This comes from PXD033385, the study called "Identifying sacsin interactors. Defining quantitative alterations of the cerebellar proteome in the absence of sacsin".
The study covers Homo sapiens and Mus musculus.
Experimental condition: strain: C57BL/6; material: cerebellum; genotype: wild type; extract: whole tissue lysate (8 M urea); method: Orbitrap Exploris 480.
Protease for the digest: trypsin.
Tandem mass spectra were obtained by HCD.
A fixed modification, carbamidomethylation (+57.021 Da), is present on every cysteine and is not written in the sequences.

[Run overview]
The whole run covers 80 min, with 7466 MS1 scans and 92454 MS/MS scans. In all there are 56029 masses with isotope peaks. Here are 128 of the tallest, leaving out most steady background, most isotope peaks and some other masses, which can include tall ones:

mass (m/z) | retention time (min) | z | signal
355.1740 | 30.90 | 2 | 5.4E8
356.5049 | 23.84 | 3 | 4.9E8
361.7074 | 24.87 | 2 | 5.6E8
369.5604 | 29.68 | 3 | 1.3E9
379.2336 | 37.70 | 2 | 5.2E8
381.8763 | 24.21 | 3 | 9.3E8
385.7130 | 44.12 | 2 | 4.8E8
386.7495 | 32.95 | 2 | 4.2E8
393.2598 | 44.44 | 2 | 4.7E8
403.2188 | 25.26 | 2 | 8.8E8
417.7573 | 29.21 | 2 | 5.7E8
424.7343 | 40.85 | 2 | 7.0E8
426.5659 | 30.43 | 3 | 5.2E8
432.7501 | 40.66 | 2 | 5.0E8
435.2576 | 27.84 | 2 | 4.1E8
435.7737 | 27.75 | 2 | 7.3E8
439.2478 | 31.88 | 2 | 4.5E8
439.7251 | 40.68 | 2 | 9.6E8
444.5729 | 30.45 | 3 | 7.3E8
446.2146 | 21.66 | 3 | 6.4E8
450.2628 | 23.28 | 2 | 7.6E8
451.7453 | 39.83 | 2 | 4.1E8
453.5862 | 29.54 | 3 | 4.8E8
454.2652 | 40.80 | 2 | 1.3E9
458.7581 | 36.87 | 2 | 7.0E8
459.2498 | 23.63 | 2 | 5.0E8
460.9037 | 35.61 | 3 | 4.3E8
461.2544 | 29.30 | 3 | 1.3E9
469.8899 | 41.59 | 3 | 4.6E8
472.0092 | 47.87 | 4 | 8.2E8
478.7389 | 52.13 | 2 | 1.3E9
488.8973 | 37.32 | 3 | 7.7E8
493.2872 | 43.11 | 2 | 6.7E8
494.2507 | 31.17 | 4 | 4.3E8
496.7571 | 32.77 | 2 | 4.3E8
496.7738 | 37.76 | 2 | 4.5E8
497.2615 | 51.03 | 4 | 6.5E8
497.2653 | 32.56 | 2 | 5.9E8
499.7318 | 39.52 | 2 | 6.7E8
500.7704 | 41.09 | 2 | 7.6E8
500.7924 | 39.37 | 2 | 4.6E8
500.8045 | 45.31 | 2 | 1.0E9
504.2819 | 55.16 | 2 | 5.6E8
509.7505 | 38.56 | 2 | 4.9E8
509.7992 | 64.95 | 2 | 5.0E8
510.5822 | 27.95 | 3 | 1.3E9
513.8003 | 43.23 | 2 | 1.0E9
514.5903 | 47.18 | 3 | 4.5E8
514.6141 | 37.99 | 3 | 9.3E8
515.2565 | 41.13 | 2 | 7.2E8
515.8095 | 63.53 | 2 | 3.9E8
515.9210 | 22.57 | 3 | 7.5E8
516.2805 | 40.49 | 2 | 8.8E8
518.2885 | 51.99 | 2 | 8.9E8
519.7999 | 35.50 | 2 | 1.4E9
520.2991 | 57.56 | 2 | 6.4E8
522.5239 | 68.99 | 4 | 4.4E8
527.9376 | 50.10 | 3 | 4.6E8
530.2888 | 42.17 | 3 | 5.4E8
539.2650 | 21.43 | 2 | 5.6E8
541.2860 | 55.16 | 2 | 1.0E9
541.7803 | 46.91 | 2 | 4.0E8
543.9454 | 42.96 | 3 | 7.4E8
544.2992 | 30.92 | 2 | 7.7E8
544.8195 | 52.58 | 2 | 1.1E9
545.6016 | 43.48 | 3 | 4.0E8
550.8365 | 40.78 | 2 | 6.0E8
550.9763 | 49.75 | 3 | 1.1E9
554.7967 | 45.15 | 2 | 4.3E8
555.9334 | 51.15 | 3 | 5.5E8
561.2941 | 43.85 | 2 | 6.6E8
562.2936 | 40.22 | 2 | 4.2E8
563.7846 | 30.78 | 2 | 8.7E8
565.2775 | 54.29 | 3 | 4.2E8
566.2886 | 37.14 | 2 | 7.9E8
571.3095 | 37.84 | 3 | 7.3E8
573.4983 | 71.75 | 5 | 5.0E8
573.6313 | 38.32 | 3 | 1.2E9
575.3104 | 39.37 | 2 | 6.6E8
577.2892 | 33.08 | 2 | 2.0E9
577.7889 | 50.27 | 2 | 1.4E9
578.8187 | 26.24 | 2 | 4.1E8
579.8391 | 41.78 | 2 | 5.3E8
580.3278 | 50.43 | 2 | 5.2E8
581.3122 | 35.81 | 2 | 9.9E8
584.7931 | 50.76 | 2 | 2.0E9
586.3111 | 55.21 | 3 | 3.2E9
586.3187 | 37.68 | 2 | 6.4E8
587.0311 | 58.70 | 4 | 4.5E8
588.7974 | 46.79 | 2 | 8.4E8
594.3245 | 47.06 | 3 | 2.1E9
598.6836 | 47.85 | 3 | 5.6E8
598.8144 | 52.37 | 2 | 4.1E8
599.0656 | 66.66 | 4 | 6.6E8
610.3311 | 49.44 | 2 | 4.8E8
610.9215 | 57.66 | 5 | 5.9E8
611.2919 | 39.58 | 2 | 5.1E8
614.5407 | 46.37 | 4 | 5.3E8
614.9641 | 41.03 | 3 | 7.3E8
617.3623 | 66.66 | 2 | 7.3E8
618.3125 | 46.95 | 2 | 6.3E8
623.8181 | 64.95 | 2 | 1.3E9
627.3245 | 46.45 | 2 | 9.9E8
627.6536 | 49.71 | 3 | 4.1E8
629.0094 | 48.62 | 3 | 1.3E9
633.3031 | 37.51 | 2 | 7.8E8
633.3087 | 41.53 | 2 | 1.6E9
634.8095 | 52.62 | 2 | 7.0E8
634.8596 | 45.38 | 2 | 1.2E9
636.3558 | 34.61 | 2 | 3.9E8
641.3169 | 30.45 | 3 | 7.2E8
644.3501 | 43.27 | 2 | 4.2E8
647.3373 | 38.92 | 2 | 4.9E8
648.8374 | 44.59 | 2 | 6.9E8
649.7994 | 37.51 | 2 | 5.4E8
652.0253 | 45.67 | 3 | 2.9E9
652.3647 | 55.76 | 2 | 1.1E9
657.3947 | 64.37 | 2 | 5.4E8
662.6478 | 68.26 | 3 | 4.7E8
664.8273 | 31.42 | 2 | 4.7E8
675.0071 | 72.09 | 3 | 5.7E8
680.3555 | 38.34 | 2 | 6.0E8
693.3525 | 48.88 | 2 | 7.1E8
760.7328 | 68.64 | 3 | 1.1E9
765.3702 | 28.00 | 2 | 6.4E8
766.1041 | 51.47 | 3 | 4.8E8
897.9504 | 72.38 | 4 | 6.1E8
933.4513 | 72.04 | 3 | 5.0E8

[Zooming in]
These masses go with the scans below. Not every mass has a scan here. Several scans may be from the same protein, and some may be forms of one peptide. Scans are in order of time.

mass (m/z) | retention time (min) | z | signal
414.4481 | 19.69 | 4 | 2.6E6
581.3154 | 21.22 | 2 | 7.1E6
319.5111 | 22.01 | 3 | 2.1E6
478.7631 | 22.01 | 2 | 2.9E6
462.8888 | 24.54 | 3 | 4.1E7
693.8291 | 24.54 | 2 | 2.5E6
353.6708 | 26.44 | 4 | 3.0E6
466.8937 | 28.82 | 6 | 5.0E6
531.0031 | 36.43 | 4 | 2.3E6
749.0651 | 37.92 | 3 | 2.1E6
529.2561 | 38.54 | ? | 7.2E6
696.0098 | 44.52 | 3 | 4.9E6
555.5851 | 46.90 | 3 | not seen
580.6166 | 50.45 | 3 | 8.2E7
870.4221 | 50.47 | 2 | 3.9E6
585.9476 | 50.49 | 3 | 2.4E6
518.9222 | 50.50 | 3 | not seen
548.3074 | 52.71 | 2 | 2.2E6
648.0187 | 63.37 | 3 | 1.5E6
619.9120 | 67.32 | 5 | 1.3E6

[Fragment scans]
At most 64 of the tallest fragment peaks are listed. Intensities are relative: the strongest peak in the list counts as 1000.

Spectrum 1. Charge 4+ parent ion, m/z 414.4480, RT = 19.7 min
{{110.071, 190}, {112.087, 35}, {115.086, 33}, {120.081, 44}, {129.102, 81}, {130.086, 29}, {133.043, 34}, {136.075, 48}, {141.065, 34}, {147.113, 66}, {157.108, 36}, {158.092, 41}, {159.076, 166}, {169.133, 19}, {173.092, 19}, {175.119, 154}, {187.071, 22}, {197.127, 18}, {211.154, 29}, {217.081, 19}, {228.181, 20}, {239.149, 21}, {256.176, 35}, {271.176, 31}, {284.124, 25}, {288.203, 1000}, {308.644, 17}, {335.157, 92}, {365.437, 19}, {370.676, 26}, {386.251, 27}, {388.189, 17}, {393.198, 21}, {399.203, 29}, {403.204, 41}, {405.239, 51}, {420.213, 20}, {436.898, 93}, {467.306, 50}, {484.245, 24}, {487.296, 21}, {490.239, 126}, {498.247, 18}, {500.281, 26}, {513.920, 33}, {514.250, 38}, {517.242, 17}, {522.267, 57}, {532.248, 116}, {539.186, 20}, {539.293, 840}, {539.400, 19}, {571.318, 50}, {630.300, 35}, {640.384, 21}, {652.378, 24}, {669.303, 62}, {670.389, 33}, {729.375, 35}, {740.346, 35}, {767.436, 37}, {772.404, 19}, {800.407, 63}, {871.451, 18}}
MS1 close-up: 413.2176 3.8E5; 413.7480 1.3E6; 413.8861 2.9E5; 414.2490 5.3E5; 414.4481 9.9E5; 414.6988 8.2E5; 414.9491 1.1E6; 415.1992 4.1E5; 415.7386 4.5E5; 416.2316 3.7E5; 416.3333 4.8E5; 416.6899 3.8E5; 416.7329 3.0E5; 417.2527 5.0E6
Hits:
1. DACLREAVAHENNR (99%)
From: Gamma-soluble NSF attachment protein (Napg, Q9CWZ7)
Fragment ions: 175.12 [y1]; 403.20 [y3]; 532.25 [y4]; 669.30 [y5]; 335.16 [y5²⁺]; 740.35 [y6]; 370.68 [y6²⁺]; 420.21 [y7²⁺]; 399.20 [y10³⁺]; 436.90 [y11³⁺]; 490.24 [y12³⁺]; 513.92 [y13³⁺]; 187.07 [b2]; 308.64 [b5²⁺]; 157.11 [y1-H2O]; 158.09 [y1-NH3]; 159.08 [a2]; 110.07 [immonium H]; 112.09 [immonium R-NH3]; 133.04 [immonium C(cam)]; 514.25 [y13³⁺ 13C]

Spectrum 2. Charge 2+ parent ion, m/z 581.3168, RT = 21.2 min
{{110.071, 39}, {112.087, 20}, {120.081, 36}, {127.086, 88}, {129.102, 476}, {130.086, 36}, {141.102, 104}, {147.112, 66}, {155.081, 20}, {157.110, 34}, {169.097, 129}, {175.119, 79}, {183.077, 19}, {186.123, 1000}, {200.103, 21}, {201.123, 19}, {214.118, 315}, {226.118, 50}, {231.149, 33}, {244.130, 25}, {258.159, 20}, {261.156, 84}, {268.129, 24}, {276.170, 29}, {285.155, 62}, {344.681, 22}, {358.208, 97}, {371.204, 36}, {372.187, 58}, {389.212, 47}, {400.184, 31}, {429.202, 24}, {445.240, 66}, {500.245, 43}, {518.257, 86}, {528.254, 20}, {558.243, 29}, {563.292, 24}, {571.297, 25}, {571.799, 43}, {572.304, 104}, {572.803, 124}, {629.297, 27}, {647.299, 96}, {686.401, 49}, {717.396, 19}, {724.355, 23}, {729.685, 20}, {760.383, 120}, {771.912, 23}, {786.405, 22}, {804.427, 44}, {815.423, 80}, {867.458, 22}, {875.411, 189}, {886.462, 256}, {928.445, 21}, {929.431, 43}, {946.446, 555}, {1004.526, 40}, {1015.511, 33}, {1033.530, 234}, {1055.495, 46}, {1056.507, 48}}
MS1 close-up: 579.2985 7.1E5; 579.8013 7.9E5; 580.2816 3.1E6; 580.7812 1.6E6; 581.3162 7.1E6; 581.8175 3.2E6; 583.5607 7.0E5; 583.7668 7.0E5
Hits:
1. KFAELQSPNK (99%)
From: Cytosolic non-specific dipeptidase (Cndp2, Q9D1A2)
Fragment ions: 147.11 [y1]; 261.16 [y2]; 358.21 [y3]; 445.24 [y4]; 815.42 [y7]; 886.46 [y8]; 1033.53 [y9]; 276.17 [b2]; 717.40 [b6]; 804.43 [b7]; 1015.51 [b9]; 129.10 [y1-H2O]; 130.09 [y1-NH3]; 244.13 [y2-NH3]; 258.16 [b2-H2O]; 572.80 [parent-NH3²⁺]; 120.08 [immonium F]

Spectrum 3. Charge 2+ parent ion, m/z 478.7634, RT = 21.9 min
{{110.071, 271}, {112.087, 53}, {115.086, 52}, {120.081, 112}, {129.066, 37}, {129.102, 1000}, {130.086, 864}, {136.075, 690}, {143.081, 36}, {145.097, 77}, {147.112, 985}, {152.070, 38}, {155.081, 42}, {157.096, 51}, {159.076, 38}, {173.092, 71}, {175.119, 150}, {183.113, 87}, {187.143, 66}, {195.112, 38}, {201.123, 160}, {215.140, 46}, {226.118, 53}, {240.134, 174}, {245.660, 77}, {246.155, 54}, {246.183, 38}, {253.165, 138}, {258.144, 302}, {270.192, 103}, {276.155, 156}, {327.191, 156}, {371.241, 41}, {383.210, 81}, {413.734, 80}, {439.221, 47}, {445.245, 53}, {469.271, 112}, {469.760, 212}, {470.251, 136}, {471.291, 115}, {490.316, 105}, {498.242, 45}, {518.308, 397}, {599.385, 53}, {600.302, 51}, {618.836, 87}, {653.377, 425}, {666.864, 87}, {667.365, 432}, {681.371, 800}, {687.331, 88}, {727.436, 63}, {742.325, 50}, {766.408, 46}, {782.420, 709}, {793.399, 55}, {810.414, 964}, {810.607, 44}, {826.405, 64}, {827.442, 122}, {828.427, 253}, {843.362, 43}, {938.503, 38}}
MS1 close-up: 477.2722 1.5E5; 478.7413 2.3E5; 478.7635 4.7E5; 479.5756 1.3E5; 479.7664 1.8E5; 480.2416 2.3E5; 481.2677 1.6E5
Hits:
1. LRTFYEK (99%)
From: Small ribosomal subunit protein eS6 (Rps6, P62754)
Fragment ions: 147.11 [y1]; 276.16 [y2]; 439.22 [y3]; 687.33 [y5]; 270.19 [b2]; 371.24 [b3]; 518.31 [b4]; 681.37 [b5]; 810.41 [b6]; 129.10 [y1-H2O]; 130.09 [y1-NH3]; 258.14 [y2-H2O]; 826.41 [y6-NH3]; 253.17 [b2-NH3]; 490.32 [a4]; 653.38 [a5]; 782.42 [a6]; 469.76 [parent-H2O²⁺]; 470.25 [parent-NH3²⁺]; 112.09 [immonium R-NH3]; 120.08 [immonium F]; 136.08 [immonium Y]

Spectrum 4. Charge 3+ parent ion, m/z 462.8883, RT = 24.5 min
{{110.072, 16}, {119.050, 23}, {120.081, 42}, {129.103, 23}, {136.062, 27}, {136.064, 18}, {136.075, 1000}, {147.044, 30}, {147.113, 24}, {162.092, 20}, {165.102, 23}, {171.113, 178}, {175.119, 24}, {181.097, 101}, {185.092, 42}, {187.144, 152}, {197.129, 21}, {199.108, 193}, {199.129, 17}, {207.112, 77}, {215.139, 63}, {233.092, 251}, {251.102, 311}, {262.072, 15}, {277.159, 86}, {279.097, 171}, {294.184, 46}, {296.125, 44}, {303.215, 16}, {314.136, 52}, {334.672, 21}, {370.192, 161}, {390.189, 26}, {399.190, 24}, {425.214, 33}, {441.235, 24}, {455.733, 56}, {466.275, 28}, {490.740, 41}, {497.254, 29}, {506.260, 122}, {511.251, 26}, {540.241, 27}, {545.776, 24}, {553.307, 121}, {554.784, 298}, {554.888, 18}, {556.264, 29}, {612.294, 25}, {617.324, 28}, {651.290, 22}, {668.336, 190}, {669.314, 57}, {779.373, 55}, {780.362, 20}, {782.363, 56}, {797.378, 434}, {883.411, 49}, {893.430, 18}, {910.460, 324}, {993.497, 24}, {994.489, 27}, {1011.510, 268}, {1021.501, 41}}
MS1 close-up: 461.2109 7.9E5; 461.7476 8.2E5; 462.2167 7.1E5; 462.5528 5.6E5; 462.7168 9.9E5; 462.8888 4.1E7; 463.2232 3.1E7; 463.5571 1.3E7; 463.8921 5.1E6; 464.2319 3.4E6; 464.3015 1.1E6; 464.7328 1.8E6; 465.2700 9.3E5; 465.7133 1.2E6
Hits:
1. YDPTIEDSYRK (99%)
From: GTPase KRas (Kras, P32883) (or a close relative)
Fragment ions: 147.11 [y1]; 303.22 [y2]; 466.28 [y3]; 553.31 [y4]; 277.16 [y4²⁺]; 668.34 [y5]; 334.67 [y5²⁺]; 797.38 [y6]; 399.19 [y6²⁺]; 910.46 [y7]; 455.73 [y7²⁺]; 1011.51 [y8]; 506.26 [y8²⁺]; 554.78 [y9²⁺]; 370.19 [y9³⁺]; 612.29 [y10²⁺]; 279.10 [b2]; 129.10 [y1-H2O]; 779.37 [y6-H2O]; 780.36 [y6-NH3]; 390.19 [y6-H2O²⁺]; 893.43 [y7-NH3]; 993.50 [y8-H2O]; 994.49 [y8-NH3]; 497.25 [y8-H2O²⁺]; 545.78 [y9-H2O²⁺]; 251.10 [a2]; 171.11 [int PT-CO]; 181.10 [int PT-H2O]; 187.14 [int TI-CO]; 197.13 [int TI-H2O]; 199.11 [int PT]; 215.14 [int TI]; 296.13 [int DPT-H2O]; 314.14 [int DPT]; 441.24 [int PTIE]; 556.26 [int PTIED]; 136.08 [immonium Y]

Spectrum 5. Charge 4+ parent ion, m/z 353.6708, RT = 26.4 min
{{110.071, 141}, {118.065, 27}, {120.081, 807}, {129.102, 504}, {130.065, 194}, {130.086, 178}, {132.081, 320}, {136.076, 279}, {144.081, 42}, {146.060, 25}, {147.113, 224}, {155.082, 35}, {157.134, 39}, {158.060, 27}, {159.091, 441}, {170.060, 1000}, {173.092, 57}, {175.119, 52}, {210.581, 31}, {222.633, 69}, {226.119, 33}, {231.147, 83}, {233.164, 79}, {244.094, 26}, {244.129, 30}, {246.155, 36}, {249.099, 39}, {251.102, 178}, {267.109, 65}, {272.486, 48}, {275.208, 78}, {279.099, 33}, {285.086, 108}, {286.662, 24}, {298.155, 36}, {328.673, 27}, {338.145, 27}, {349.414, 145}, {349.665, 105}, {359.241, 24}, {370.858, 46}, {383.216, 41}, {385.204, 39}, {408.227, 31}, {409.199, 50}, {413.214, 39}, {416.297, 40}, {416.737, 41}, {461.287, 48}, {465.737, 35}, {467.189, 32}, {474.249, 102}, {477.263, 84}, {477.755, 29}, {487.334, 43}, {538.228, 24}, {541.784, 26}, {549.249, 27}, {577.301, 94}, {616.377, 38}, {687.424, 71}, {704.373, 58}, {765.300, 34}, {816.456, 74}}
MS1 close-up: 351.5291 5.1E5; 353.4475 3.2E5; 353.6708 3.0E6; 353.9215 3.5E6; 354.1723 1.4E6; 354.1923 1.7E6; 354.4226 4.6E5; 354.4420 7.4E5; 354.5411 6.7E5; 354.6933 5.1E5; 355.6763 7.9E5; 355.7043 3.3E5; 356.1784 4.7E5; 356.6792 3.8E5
Hits:
1. WDYDKNEWKK (99%)
From: Cytochrome c oxidase subunit 4 isoform 1, mitochondrial (Cox4i1, P19783)
Fragment ions: 147.11 [y1]; 275.21 [y2]; 461.29 [y3]; 231.15 [y3²⁺]; 704.37 [y5]; 416.74 [y6²⁺]; 474.25 [y7²⁺]; 370.86 [y8³⁺]; 409.20 [y9³⁺]; 129.10 [y1-H2O]; 130.09 [y1-NH3]; 222.63 [y3-NH3²⁺]; 286.66 [y4-H2O²⁺]; 408.23 [y6-NH3²⁺]; 465.74 [y7-NH3²⁺]; 467.19 [b7-H2O²⁺]; 349.41 [parent-NH3⁴⁺]; 136.08 [immonium Y]; 159.09 [immonium W]; 349.67 [parent-NH3⁴⁺ 13C]
Another precursor seems to contribute: FLAEHEAEALRK, 4+, precursor 354.19. Ions: 416.30 [y3]; 487.33 [y4]; 616.38 [y5]; 816.46 [y7]

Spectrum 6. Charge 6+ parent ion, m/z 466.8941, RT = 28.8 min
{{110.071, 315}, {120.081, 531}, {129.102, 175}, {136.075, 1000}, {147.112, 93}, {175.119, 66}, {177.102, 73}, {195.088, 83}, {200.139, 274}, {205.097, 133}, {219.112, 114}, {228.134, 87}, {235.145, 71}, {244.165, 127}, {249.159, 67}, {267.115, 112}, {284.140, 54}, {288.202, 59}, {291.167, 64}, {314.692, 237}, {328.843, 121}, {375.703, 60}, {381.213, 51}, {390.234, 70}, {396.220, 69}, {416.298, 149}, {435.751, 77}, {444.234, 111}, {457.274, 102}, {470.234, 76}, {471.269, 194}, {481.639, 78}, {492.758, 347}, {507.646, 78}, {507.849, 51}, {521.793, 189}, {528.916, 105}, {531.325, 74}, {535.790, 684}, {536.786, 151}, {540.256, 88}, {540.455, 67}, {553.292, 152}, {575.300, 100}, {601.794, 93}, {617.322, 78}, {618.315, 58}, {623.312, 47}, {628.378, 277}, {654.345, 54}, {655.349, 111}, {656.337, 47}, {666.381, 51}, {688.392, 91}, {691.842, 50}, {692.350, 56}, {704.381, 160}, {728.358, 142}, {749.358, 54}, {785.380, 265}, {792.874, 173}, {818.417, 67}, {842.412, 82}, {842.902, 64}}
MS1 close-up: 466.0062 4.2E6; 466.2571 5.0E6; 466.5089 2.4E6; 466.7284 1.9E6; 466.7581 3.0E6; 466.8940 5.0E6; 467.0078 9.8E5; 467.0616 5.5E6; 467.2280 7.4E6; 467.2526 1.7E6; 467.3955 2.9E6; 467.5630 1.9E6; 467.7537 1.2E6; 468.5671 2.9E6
Hits:
1. VYMGHGGKPWVSDFNHPHYQAGRR (90%)
From: Cytosolic non-specific dipeptidase (Cndp2, Q9D1A2)
Fragment ions: 175.12 [y1]; 375.70 [y6²⁺]; 444.23 [y7²⁺]; 492.76 [y8²⁺]; 328.84 [y8³⁺]; 618.32 [y10²⁺]; 691.84 [y11²⁺]; 749.36 [y12²⁺]; 792.87 [y13²⁺]; 528.92 [y13³⁺]; 842.41 [y14²⁺]; 235.15 [a2]; 110.07 [immonium H]; 120.08 [immonium F]; 136.08 [immonium Y]

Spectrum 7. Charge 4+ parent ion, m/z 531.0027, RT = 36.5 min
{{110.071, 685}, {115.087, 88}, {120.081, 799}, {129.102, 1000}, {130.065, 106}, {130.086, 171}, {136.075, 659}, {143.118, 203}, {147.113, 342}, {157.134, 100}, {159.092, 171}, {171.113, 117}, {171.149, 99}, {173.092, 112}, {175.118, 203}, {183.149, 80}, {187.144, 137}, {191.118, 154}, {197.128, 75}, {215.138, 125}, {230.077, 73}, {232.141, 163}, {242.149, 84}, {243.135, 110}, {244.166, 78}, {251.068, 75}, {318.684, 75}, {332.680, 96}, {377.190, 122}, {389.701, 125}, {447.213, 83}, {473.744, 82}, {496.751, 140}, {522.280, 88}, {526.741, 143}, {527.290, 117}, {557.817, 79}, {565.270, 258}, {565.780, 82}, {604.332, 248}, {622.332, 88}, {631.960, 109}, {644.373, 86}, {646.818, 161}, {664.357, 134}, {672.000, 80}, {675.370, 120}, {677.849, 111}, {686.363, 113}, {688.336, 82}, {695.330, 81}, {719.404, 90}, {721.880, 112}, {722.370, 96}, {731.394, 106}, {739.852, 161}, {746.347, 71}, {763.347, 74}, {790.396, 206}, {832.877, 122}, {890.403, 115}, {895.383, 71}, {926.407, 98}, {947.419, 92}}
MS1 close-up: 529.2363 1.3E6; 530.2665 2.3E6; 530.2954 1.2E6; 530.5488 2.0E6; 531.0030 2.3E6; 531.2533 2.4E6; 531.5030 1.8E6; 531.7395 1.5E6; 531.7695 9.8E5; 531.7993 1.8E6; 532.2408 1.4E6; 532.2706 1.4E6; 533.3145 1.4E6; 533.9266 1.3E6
Hits:
1. KVNDGEWYHVDFQRDGR (99%)
From: Neurexin-1 (Nrxn1, Q9CS84)
Fragment ions: 175.12 [y1]; 232.14 [y2]; 389.70 [y6²⁺]; 447.21 [y7²⁺]; 496.75 [y8²⁺]; 565.27 [y9²⁺]; 377.19 [y9³⁺]; 646.82 [y10²⁺]; 739.85 [y11²⁺]; 832.88 [y13²⁺]; 890.40 [y14²⁺]; 947.42 [y15²⁺]; 631.96 [y15³⁺]; 243.14 [y4-H2O²⁺]; 526.74 [parent-NH3⁴⁺]; 230.08 [int ND]; 110.07 [immonium H]; 120.08 [immonium F]; 136.08 [immonium Y]; 159.09 [immonium W]

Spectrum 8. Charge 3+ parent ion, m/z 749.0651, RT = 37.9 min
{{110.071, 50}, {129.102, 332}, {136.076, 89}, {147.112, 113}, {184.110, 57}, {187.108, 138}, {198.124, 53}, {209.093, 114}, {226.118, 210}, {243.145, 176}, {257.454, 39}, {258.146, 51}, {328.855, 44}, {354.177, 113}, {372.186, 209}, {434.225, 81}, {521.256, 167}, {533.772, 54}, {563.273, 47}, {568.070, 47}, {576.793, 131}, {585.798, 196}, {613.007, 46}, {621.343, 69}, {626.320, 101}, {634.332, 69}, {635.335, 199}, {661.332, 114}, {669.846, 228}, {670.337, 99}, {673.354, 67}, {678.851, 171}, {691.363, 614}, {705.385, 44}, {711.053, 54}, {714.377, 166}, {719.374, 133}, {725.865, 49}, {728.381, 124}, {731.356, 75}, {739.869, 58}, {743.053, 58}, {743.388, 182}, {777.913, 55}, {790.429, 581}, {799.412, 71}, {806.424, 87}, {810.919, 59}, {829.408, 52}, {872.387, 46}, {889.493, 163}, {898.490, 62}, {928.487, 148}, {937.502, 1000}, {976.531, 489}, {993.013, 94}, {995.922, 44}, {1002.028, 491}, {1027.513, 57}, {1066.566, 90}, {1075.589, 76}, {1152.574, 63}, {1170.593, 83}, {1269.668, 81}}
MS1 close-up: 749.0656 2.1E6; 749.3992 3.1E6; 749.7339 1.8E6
Hits:
1. NKEPRPPSYTVSVVGLSGTEK (99%)
From: Rho GTPase-activating protein 5 (Arhgap5, P97393)
Fragment ions: 147.11 [y1]; 434.23 [y4]; 521.26 [y5]; 634.33 [y6]; 691.36 [y7]; 790.43 [y8]; 889.49 [y9]; 976.53 [y10]; 1075.59 [y11]; 810.92 [y16²⁺]; 937.50 [y18²⁺]; 1002.03 [y19²⁺]; 711.05 [y20³⁺]; 243.15 [b2]; 372.19 [b3]; 1170.59 [b10]; 585.80 [b10²⁺]; 1269.67 [b11]; 635.34 [b11²⁺]; 678.85 [b12²⁺]; 728.38 [b13²⁺]; 777.91 [b14²⁺]; 806.42 [b15²⁺]; 129.10 [y1-H2O]; 258.15 [y2-H2O]; 673.35 [y7-H2O]; 928.49 [y18-H2O²⁺]; 993.01 [y19-H2O²⁺]; 226.12 [b2-NH3]; 354.18 [b3-H2O]; 1152.57 [b10-H2O]; 576.79 [b10-H2O²⁺]; 626.32 [b11-H2O²⁺]; 669.85 [b12-H2O²⁺]; 670.34 [b12-NH3²⁺]; 719.37 [b13-H2O²⁺]; 743.05 [parent-H2O³⁺]; 743.39 [parent-NH3³⁺]; 187.11 [int VS]; 136.08 [immonium Y]

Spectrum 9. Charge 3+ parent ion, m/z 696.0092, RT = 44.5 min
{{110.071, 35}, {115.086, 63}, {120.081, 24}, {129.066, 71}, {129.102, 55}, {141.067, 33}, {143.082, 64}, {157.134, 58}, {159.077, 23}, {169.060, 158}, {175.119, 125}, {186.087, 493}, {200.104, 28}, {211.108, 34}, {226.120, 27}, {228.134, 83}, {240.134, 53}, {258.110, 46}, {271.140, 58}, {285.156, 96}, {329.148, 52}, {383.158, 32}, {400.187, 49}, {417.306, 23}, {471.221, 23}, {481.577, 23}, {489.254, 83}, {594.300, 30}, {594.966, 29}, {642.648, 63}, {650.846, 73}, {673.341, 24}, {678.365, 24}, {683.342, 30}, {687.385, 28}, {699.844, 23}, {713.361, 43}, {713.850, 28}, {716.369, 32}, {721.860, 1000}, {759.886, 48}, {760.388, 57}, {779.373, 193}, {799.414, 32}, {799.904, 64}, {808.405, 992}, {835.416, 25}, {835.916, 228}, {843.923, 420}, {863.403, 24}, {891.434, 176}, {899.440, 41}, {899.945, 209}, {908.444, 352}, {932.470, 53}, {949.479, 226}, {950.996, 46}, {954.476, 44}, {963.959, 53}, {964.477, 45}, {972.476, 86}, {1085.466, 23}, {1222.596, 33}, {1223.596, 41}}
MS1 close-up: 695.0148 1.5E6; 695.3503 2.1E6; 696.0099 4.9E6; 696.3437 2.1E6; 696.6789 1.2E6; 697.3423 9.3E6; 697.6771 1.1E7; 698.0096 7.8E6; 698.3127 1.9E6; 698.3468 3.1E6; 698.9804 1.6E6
Hits:
1. AAQEAPSMPRDNMASLIQR (90%)
From: 2-aminoethanethiol dioxygenase (Ado, A0AA74KTB8)
Fragment ions: 175.12 [y1]; 650.85 [y11²⁺]; 716.37 [y12²⁺]; 759.89 [y13²⁺]; 808.41 [y14²⁺]; 843.92 [y15²⁺]; 908.44 [y16²⁺]; 972.48 [y17²⁺]; 143.08 [b2]; 271.14 [b3]; 400.19 [b4]; 471.22 [b5]; 799.41 [y14-H2O²⁺]; 799.90 [y14-NH3²⁺]; 835.42 [y15-NH3²⁺]; 899.44 [y16-H2O²⁺]; 899.95 [y16-NH3²⁺]; 963.96 [y17-NH3²⁺]; 383.16 [b4-NH3]; 115.09 [a2]; 141.07 [int AS-H2O]; 159.08 [int AS]; 200.10 [int AQ]; 258.11 [int QE]; 329.15 [int AQE]; 760.39 [y13²⁺ 13C]

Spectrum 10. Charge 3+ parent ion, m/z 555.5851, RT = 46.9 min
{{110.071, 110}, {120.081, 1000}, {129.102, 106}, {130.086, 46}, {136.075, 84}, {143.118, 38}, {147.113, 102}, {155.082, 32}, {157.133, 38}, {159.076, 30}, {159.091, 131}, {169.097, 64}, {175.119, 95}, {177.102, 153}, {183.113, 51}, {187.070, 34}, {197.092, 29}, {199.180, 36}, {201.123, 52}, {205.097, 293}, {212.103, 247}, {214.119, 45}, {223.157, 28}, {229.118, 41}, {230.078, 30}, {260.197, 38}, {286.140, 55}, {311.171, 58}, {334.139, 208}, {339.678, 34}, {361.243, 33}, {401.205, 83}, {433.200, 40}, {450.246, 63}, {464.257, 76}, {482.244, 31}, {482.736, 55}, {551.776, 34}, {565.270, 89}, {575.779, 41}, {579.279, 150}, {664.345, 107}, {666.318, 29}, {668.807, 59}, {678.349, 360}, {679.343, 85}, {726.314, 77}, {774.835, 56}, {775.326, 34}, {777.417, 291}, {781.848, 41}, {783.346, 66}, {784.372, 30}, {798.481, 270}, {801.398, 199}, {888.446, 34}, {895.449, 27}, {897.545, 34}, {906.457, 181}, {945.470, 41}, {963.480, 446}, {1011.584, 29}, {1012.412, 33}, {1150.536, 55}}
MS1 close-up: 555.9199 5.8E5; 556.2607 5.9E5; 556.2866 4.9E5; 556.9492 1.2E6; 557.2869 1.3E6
Hits:
1. VNDGEWYHVDFQR (99%)
From: Neurexin-1 (Nrxn1, Q9CS84)
Fragment ions: 175.12 [y1]; 450.25 [y3]; 565.27 [y4]; 664.35 [y5]; 801.40 [y6]; 401.21 [y6²⁺]; 482.74 [y7²⁺]; 1150.54 [y8]; 575.78 [y8²⁺]; 668.81 [y10²⁺]; 726.31 [y11²⁺]; 783.35 [y12²⁺]; 214.12 [b2]; 784.37 [y6-NH3]; 774.84 [y12-NH3²⁺]; 197.09 [b2-NH3]; 110.07 [immonium H]; 120.08 [immonium F]; 136.08 [immonium Y]; 159.09 [immonium W]

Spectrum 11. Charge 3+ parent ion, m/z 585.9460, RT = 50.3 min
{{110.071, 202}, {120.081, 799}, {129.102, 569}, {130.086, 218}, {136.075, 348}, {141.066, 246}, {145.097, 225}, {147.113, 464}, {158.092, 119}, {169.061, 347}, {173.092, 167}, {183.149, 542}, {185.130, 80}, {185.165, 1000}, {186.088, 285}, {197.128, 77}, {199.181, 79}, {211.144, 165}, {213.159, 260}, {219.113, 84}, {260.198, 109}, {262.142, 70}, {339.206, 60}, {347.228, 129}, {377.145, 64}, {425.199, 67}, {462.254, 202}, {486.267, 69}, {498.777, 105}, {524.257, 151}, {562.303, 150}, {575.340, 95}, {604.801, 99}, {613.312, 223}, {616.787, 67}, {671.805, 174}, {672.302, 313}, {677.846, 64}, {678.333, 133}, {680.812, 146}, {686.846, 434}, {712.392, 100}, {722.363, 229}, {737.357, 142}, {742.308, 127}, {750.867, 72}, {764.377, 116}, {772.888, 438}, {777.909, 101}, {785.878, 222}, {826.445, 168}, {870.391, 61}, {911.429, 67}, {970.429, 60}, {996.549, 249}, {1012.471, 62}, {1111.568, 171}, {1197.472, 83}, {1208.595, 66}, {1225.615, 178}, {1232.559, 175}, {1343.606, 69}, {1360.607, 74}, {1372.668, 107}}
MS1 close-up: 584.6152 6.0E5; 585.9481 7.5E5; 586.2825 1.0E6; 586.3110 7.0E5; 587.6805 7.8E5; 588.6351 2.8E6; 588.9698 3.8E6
Hits:
1. ANPIQGFSAKW[+15.9949]DYDK (75%)
2. other (25%)
From: Cytochrome c oxidase subunit 4 isoform 1, mitochondrial (Cox4i1, P19783), if the peptide is right
Fragment ions: 147.11 [y1]; 262.14 [y2]; 425.20 [y3]; 742.31 [y5]; 870.39 [y6]; 1232.56 [y10]; 616.79 [y10²⁺]; 1360.61 [y11]; 680.81 [y11²⁺]; 737.36 [y12²⁺]; 785.88 [y13²⁺]; 524.26 [y13³⁺]; 186.09 [b2]; 129.10 [y1-H2O]; 130.09 [y1-NH3]; 1343.61 [y11-NH3]; 671.81 [y11-H2O²⁺]; 672.30 [y11-NH3²⁺]; 169.06 [b2-NH3]; 158.09 [a2]; 339.21 [int PIQ]; 120.08 [immonium F]; 136.08 [immonium Y]

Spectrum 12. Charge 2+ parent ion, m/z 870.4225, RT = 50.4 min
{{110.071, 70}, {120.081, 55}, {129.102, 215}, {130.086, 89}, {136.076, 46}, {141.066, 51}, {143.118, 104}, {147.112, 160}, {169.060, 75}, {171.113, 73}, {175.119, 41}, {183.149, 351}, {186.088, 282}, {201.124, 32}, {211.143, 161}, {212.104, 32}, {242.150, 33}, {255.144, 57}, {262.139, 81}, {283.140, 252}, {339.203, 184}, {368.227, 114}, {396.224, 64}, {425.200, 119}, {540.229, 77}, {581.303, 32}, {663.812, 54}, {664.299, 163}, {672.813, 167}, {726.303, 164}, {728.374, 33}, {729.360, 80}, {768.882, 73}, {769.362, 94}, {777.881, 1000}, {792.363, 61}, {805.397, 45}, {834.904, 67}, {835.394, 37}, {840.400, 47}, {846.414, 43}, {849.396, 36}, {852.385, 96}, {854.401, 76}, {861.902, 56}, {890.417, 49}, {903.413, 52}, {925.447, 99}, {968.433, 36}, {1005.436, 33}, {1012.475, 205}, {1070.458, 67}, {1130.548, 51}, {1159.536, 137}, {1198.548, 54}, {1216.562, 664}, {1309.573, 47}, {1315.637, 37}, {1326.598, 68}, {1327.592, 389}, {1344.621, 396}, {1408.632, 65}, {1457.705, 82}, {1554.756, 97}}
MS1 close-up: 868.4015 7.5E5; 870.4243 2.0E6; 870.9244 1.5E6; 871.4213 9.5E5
Hits:
1. ANPIQGFSAKWDYDK (99%)
From: Cytochrome c oxidase subunit 4 isoform 1, mitochondrial (Cox4i1, P19783)
Fragment ions: 147.11 [y1]; 262.14 [y2]; 425.20 [y3]; 540.23 [y4]; 726.30 [y5]; 854.40 [y6]; 925.45 [y7]; 1012.48 [y8]; 1159.54 [y9]; 1216.56 [y10]; 1344.62 [y11]; 672.81 [y11²⁺]; 1457.71 [y12]; 729.36 [y12²⁺]; 1554.76 [y13]; 777.88 [y13²⁺]; 834.90 [y14²⁺]; 186.09 [b2]; 283.14 [b3]; 396.22 [b4]; 581.30 [b6]; 728.37 [b7]; 1315.64 [b12]; 129.10 [y1-H2O]; 130.09 [y1-NH3]; 1198.55 [y10-H2O]; 1326.60 [y11-H2O]; 1327.59 [y11-NH3]; 663.81 [y11-H2O²⁺]; 664.30 [y11-NH3²⁺]; 768.88 [y13-H2O²⁺]; 769.36 [y13-NH3²⁺]; 169.06 [b2-NH3]; 255.14 [a3]; 368.23 [a4]; 861.90 [parent-NH3²⁺]; 183.15 [int PI-CO]; 211.14 [int PI]; 212.10 [int NP]; 242.15 [int IQ]; 339.20 [int PIQ]; 120.08 [immonium F]; 136.08 [immonium Y]

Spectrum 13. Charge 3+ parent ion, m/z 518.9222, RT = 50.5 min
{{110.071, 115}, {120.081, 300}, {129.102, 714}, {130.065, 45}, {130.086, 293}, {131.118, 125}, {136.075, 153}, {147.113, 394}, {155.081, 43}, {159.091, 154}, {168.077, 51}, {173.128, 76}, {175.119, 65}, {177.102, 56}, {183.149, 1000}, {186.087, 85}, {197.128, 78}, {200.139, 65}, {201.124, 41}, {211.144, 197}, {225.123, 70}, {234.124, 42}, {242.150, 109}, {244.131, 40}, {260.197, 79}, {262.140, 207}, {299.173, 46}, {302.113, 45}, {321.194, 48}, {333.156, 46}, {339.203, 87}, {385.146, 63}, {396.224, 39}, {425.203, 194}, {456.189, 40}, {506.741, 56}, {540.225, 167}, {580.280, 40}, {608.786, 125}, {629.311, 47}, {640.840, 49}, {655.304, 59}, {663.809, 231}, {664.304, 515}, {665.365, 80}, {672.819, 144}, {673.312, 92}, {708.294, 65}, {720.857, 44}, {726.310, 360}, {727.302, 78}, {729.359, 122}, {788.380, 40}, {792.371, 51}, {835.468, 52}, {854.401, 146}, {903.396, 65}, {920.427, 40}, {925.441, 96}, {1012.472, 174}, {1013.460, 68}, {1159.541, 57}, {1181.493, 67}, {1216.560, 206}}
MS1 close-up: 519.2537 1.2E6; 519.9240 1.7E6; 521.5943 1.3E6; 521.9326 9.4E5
Relative to scan 12, this peptide measures about 185.09 Da lighter. Shared peaks include scan 12's y5, y6, y7, y8, y9, y10, y11²⁺ and y12²⁺. Moved by the same mass: that scan's b4 to 211.14 (b2 here), b6 to 396.22 (b4 here).
Hits:
1. PIQGFSAKWDYDK (99%)
From: Cytochrome c oxidase subunit 4 isoform 1, mitochondrial (Cox4i1, P19783)
Fragment ions: 147.11 [y1]; 262.14 [y2]; 425.20 [y3]; 540.23 [y4]; 726.31 [y5]; 854.40 [y6]; 925.44 [y7]; 1012.47 [y8]; 506.74 [y8²⁺]; 1159.54 [y9]; 580.28 [y9²⁺]; 1216.56 [y10]; 608.79 [y10²⁺]; 672.82 [y11²⁺]; 729.36 [y12²⁺]; 211.14 [b2]; 339.20 [b3]; 396.22 [b4]; 129.10 [y1-H2O]; 130.09 [y1-NH3]; 244.13 [y2-H2O]; 708.29 [y5-H2O]; 663.81 [y11-H2O²⁺]; 664.30 [y11-NH3²⁺]; 321.19 [b3-H2O]; 183.15 [a2]; 186.09 [int QG]; 200.14 [int AK]; 242.15 [int IQ]; 299.17 [int IQG]; 302.11 [int WD]; 333.16 [int QGF]; 120.08 [immonium F]; 136.08 [immonium Y]; 159.09 [immonium W]

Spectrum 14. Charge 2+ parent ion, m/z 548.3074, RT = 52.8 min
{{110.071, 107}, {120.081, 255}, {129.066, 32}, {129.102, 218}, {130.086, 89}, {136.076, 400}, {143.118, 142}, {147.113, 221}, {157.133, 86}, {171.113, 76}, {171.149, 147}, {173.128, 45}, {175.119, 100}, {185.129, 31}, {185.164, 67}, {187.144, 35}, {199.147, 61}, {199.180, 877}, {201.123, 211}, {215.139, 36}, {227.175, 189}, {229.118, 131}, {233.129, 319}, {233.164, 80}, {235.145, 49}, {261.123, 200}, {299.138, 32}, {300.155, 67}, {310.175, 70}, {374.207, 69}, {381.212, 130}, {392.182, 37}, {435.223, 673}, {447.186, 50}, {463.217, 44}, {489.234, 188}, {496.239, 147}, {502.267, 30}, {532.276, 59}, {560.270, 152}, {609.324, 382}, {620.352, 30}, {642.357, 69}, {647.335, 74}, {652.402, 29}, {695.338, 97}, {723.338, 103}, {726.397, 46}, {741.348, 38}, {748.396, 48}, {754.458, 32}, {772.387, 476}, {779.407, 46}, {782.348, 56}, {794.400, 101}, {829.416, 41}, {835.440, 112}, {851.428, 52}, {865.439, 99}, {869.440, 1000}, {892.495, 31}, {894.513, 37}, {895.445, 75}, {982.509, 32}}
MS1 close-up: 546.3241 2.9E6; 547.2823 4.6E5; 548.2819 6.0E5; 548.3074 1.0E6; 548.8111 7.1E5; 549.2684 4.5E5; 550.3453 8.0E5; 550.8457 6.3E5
Hits:
1. IIPYLDAYK (99%)
From: Rho GTPase-activating protein 5 (Arhgap5, P97393)
Fragment ions: 147.11 [y1]; 310.18 [y2]; 381.21 [y3]; 496.24 [y4]; 609.32 [y5]; 772.39 [y6]; 869.44 [y7]; 435.22 [y7²⁺]; 227.18 [b2]; 129.10 [y1-H2O]; 130.09 [y1-NH3]; 851.43 [y7-H2O]; 199.18 [a2]; 201.12 [int LD-CO]; 229.12 [int LD]; 233.13 [int PY-CO]; 261.12 [int PY]; 300.16 [int LDA]; 374.21 [int IPY]; 392.18 [int YLD]; 463.22 [int YLDA]; 489.23 [int PYLD]; 560.27 [int PYLDA]; 723.34 [int PYLDAY]; 136.08 [immonium Y]

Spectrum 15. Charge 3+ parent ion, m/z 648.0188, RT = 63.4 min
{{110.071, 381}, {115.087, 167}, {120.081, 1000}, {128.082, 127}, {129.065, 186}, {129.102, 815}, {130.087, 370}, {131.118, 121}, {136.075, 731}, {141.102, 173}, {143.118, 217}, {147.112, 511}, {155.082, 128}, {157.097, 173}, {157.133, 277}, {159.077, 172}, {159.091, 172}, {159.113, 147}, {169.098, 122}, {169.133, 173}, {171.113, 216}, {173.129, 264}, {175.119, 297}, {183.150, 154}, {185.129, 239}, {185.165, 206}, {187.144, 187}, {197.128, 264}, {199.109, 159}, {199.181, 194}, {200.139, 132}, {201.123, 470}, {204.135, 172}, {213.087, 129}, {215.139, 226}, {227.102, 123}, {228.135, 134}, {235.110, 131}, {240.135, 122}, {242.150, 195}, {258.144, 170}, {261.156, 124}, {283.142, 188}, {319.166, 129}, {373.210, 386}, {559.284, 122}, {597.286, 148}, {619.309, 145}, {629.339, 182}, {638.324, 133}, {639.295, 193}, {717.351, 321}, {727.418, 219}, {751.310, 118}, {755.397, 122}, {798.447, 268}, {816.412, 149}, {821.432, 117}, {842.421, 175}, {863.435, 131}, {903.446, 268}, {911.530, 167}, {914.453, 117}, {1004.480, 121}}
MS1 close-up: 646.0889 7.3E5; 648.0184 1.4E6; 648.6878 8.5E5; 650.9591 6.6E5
Hits:
1. KLAEWVAIQSVSAWPEK (99%)
From: Cytosolic non-specific dipeptidase (Cndp2, Q9D1A2)
Fragment ions: 147.11 [y1]; 373.21 [y3]; 559.28 [y4]; 717.35 [y6]; 816.41 [y7]; 903.45 [y8]; 727.42 [b6]; 798.45 [b7]; 911.53 [b8]; 129.10 [y1-H2O]; 130.09 [y1-NH3]; 258.14 [y2-H2O]; 842.42 [y15-NH3²⁺]; 159.09 [immonium W]

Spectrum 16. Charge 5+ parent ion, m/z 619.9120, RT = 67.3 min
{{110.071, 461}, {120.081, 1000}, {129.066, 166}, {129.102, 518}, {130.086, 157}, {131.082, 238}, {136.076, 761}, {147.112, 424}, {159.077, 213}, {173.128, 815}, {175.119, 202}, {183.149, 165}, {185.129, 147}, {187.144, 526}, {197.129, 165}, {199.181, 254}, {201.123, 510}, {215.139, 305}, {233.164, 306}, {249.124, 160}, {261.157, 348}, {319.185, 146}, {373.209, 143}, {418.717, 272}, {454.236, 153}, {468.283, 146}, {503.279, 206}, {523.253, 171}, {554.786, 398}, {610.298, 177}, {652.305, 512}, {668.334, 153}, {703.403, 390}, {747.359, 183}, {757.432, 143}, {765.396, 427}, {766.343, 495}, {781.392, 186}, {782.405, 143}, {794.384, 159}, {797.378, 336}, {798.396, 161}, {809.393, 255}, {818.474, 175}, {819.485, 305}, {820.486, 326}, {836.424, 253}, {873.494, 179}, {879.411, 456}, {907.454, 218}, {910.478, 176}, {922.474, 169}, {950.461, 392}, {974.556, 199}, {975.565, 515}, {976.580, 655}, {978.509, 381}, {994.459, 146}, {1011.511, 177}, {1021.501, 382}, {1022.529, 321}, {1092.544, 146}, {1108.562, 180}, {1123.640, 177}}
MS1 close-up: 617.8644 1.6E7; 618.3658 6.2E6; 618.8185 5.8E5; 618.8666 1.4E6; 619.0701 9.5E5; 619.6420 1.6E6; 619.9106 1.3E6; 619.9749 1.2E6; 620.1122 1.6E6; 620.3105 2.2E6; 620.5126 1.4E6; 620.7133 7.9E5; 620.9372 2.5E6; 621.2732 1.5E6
Relative to scan 4, the neutral mass is about 1708.88 Da heavier. Recurring here: that scan's y1, y5, y6, y8 and y9²⁺.
Hits:
1. SALTIQLIQNHFVDEYDPTIEDSYRK (90%)
From: GTPase KRas (Kras, P32883) (or a close relative)
Fragment ions: 147.11 [y1]; 668.33 [y5]; 797.38 [y6]; 1011.51 [y8]; 1108.56 [y9]; 554.79 [y9²⁺]; 159.08 [b2]; 373.21 [b4]; 129.10 [y1-H2O]; 130.09 [y1-NH3]; 468.28 [b5-H2O]; 782.41 [b14-NH3²⁺]; 131.08 [a2]; 110.07 [immonium H]; 120.08 [immonium F]; 136.08 [immonium Y]
Another precursor seems to contribute: GHTGIGELAAALNEFDNK, 3+, precursor 619.64. Ions: 261.16 [y2]; 523.25 [y4]; 652.31 [b7]; 836.42 [b9]; 950.46 [y8]; 1021.50 [y9]

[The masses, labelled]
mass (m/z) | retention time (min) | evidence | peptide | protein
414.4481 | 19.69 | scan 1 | DACLREAVAHENNR | Napg
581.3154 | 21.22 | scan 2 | KFAELQSPNK | Cndp2
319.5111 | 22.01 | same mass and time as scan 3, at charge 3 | LRTFYEK | Rps6
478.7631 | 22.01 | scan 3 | LRTFYEK | Rps6
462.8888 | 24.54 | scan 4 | YDPTIEDSYRK | Kras (or a close relative)
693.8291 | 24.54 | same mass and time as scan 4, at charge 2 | YDPTIEDSYRK | Kras (or a close relative)
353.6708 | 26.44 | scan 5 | WDYDKNEWKK | Cox4i1
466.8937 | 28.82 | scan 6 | VYMGHGGKPWVSDFNHPHYQAGRR | Cndp2
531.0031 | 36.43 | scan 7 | KVNDGEWYHVDFQRDGR | Nrxn1
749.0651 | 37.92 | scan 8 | NKEPRPPSYTVSVVGLSGTEK | Arhgap5
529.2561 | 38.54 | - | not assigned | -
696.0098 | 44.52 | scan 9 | AAQEAPSMPRDNMASLIQR | Ado
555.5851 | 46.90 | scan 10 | VNDGEWYHVDFQR | Nrxn1
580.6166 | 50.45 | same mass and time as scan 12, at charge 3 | ANPIQGFSAKWDYDK | Cox4i1
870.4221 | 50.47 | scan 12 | ANPIQGFSAKWDYDK | Cox4i1
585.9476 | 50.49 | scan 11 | ANPIQGFSAKW[+15.9949]DYDK (uncertain) | Cox4i1, if the peptide is right
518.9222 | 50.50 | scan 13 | PIQGFSAKWDYDK | Cox4i1
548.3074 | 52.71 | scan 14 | IIPYLDAYK | Arhgap5
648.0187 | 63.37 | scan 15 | KLAEWVAIQSVSAWPEK | Cndp2
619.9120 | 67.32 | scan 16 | SALTIQLIQNHFVDEYDPTIEDSYRK | Kras (or a close relative)

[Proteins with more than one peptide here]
- Scans 2, 6 and 15: 3 peptides of Cytosolic non-specific dipeptidase (Cndp2, Q9D1A2). These scans cover residues 21-37, 364-373 and 376-399 of its 475 residues.
- Scans 4 and 16: 2 peptides of GTPase KRas (Kras, P32883). These scans cover residues 17-42 of its 189 residues. Each could also come from a close relative.
- Scans 5, 12 and 13: 3 peptides of Cytochrome c oxidase subunit 4 isoform 1, mitochondrial (Cox4i1, P19783). These scans cover residues 150-169 of its 169 residues. Scan 11 may belong here too.
- Scans 7 and 10: 2 peptides of Neurexin-1 (Nrxn1, Q9CS84). These scans cover residues 576-592 of its 1514 residues.
- Scans 8 and 14: 2 peptides of Rho GTPase-activating protein 5 (Arhgap5, P97393). These scans cover residues 5-25 and 255-263 of its 1503 residues.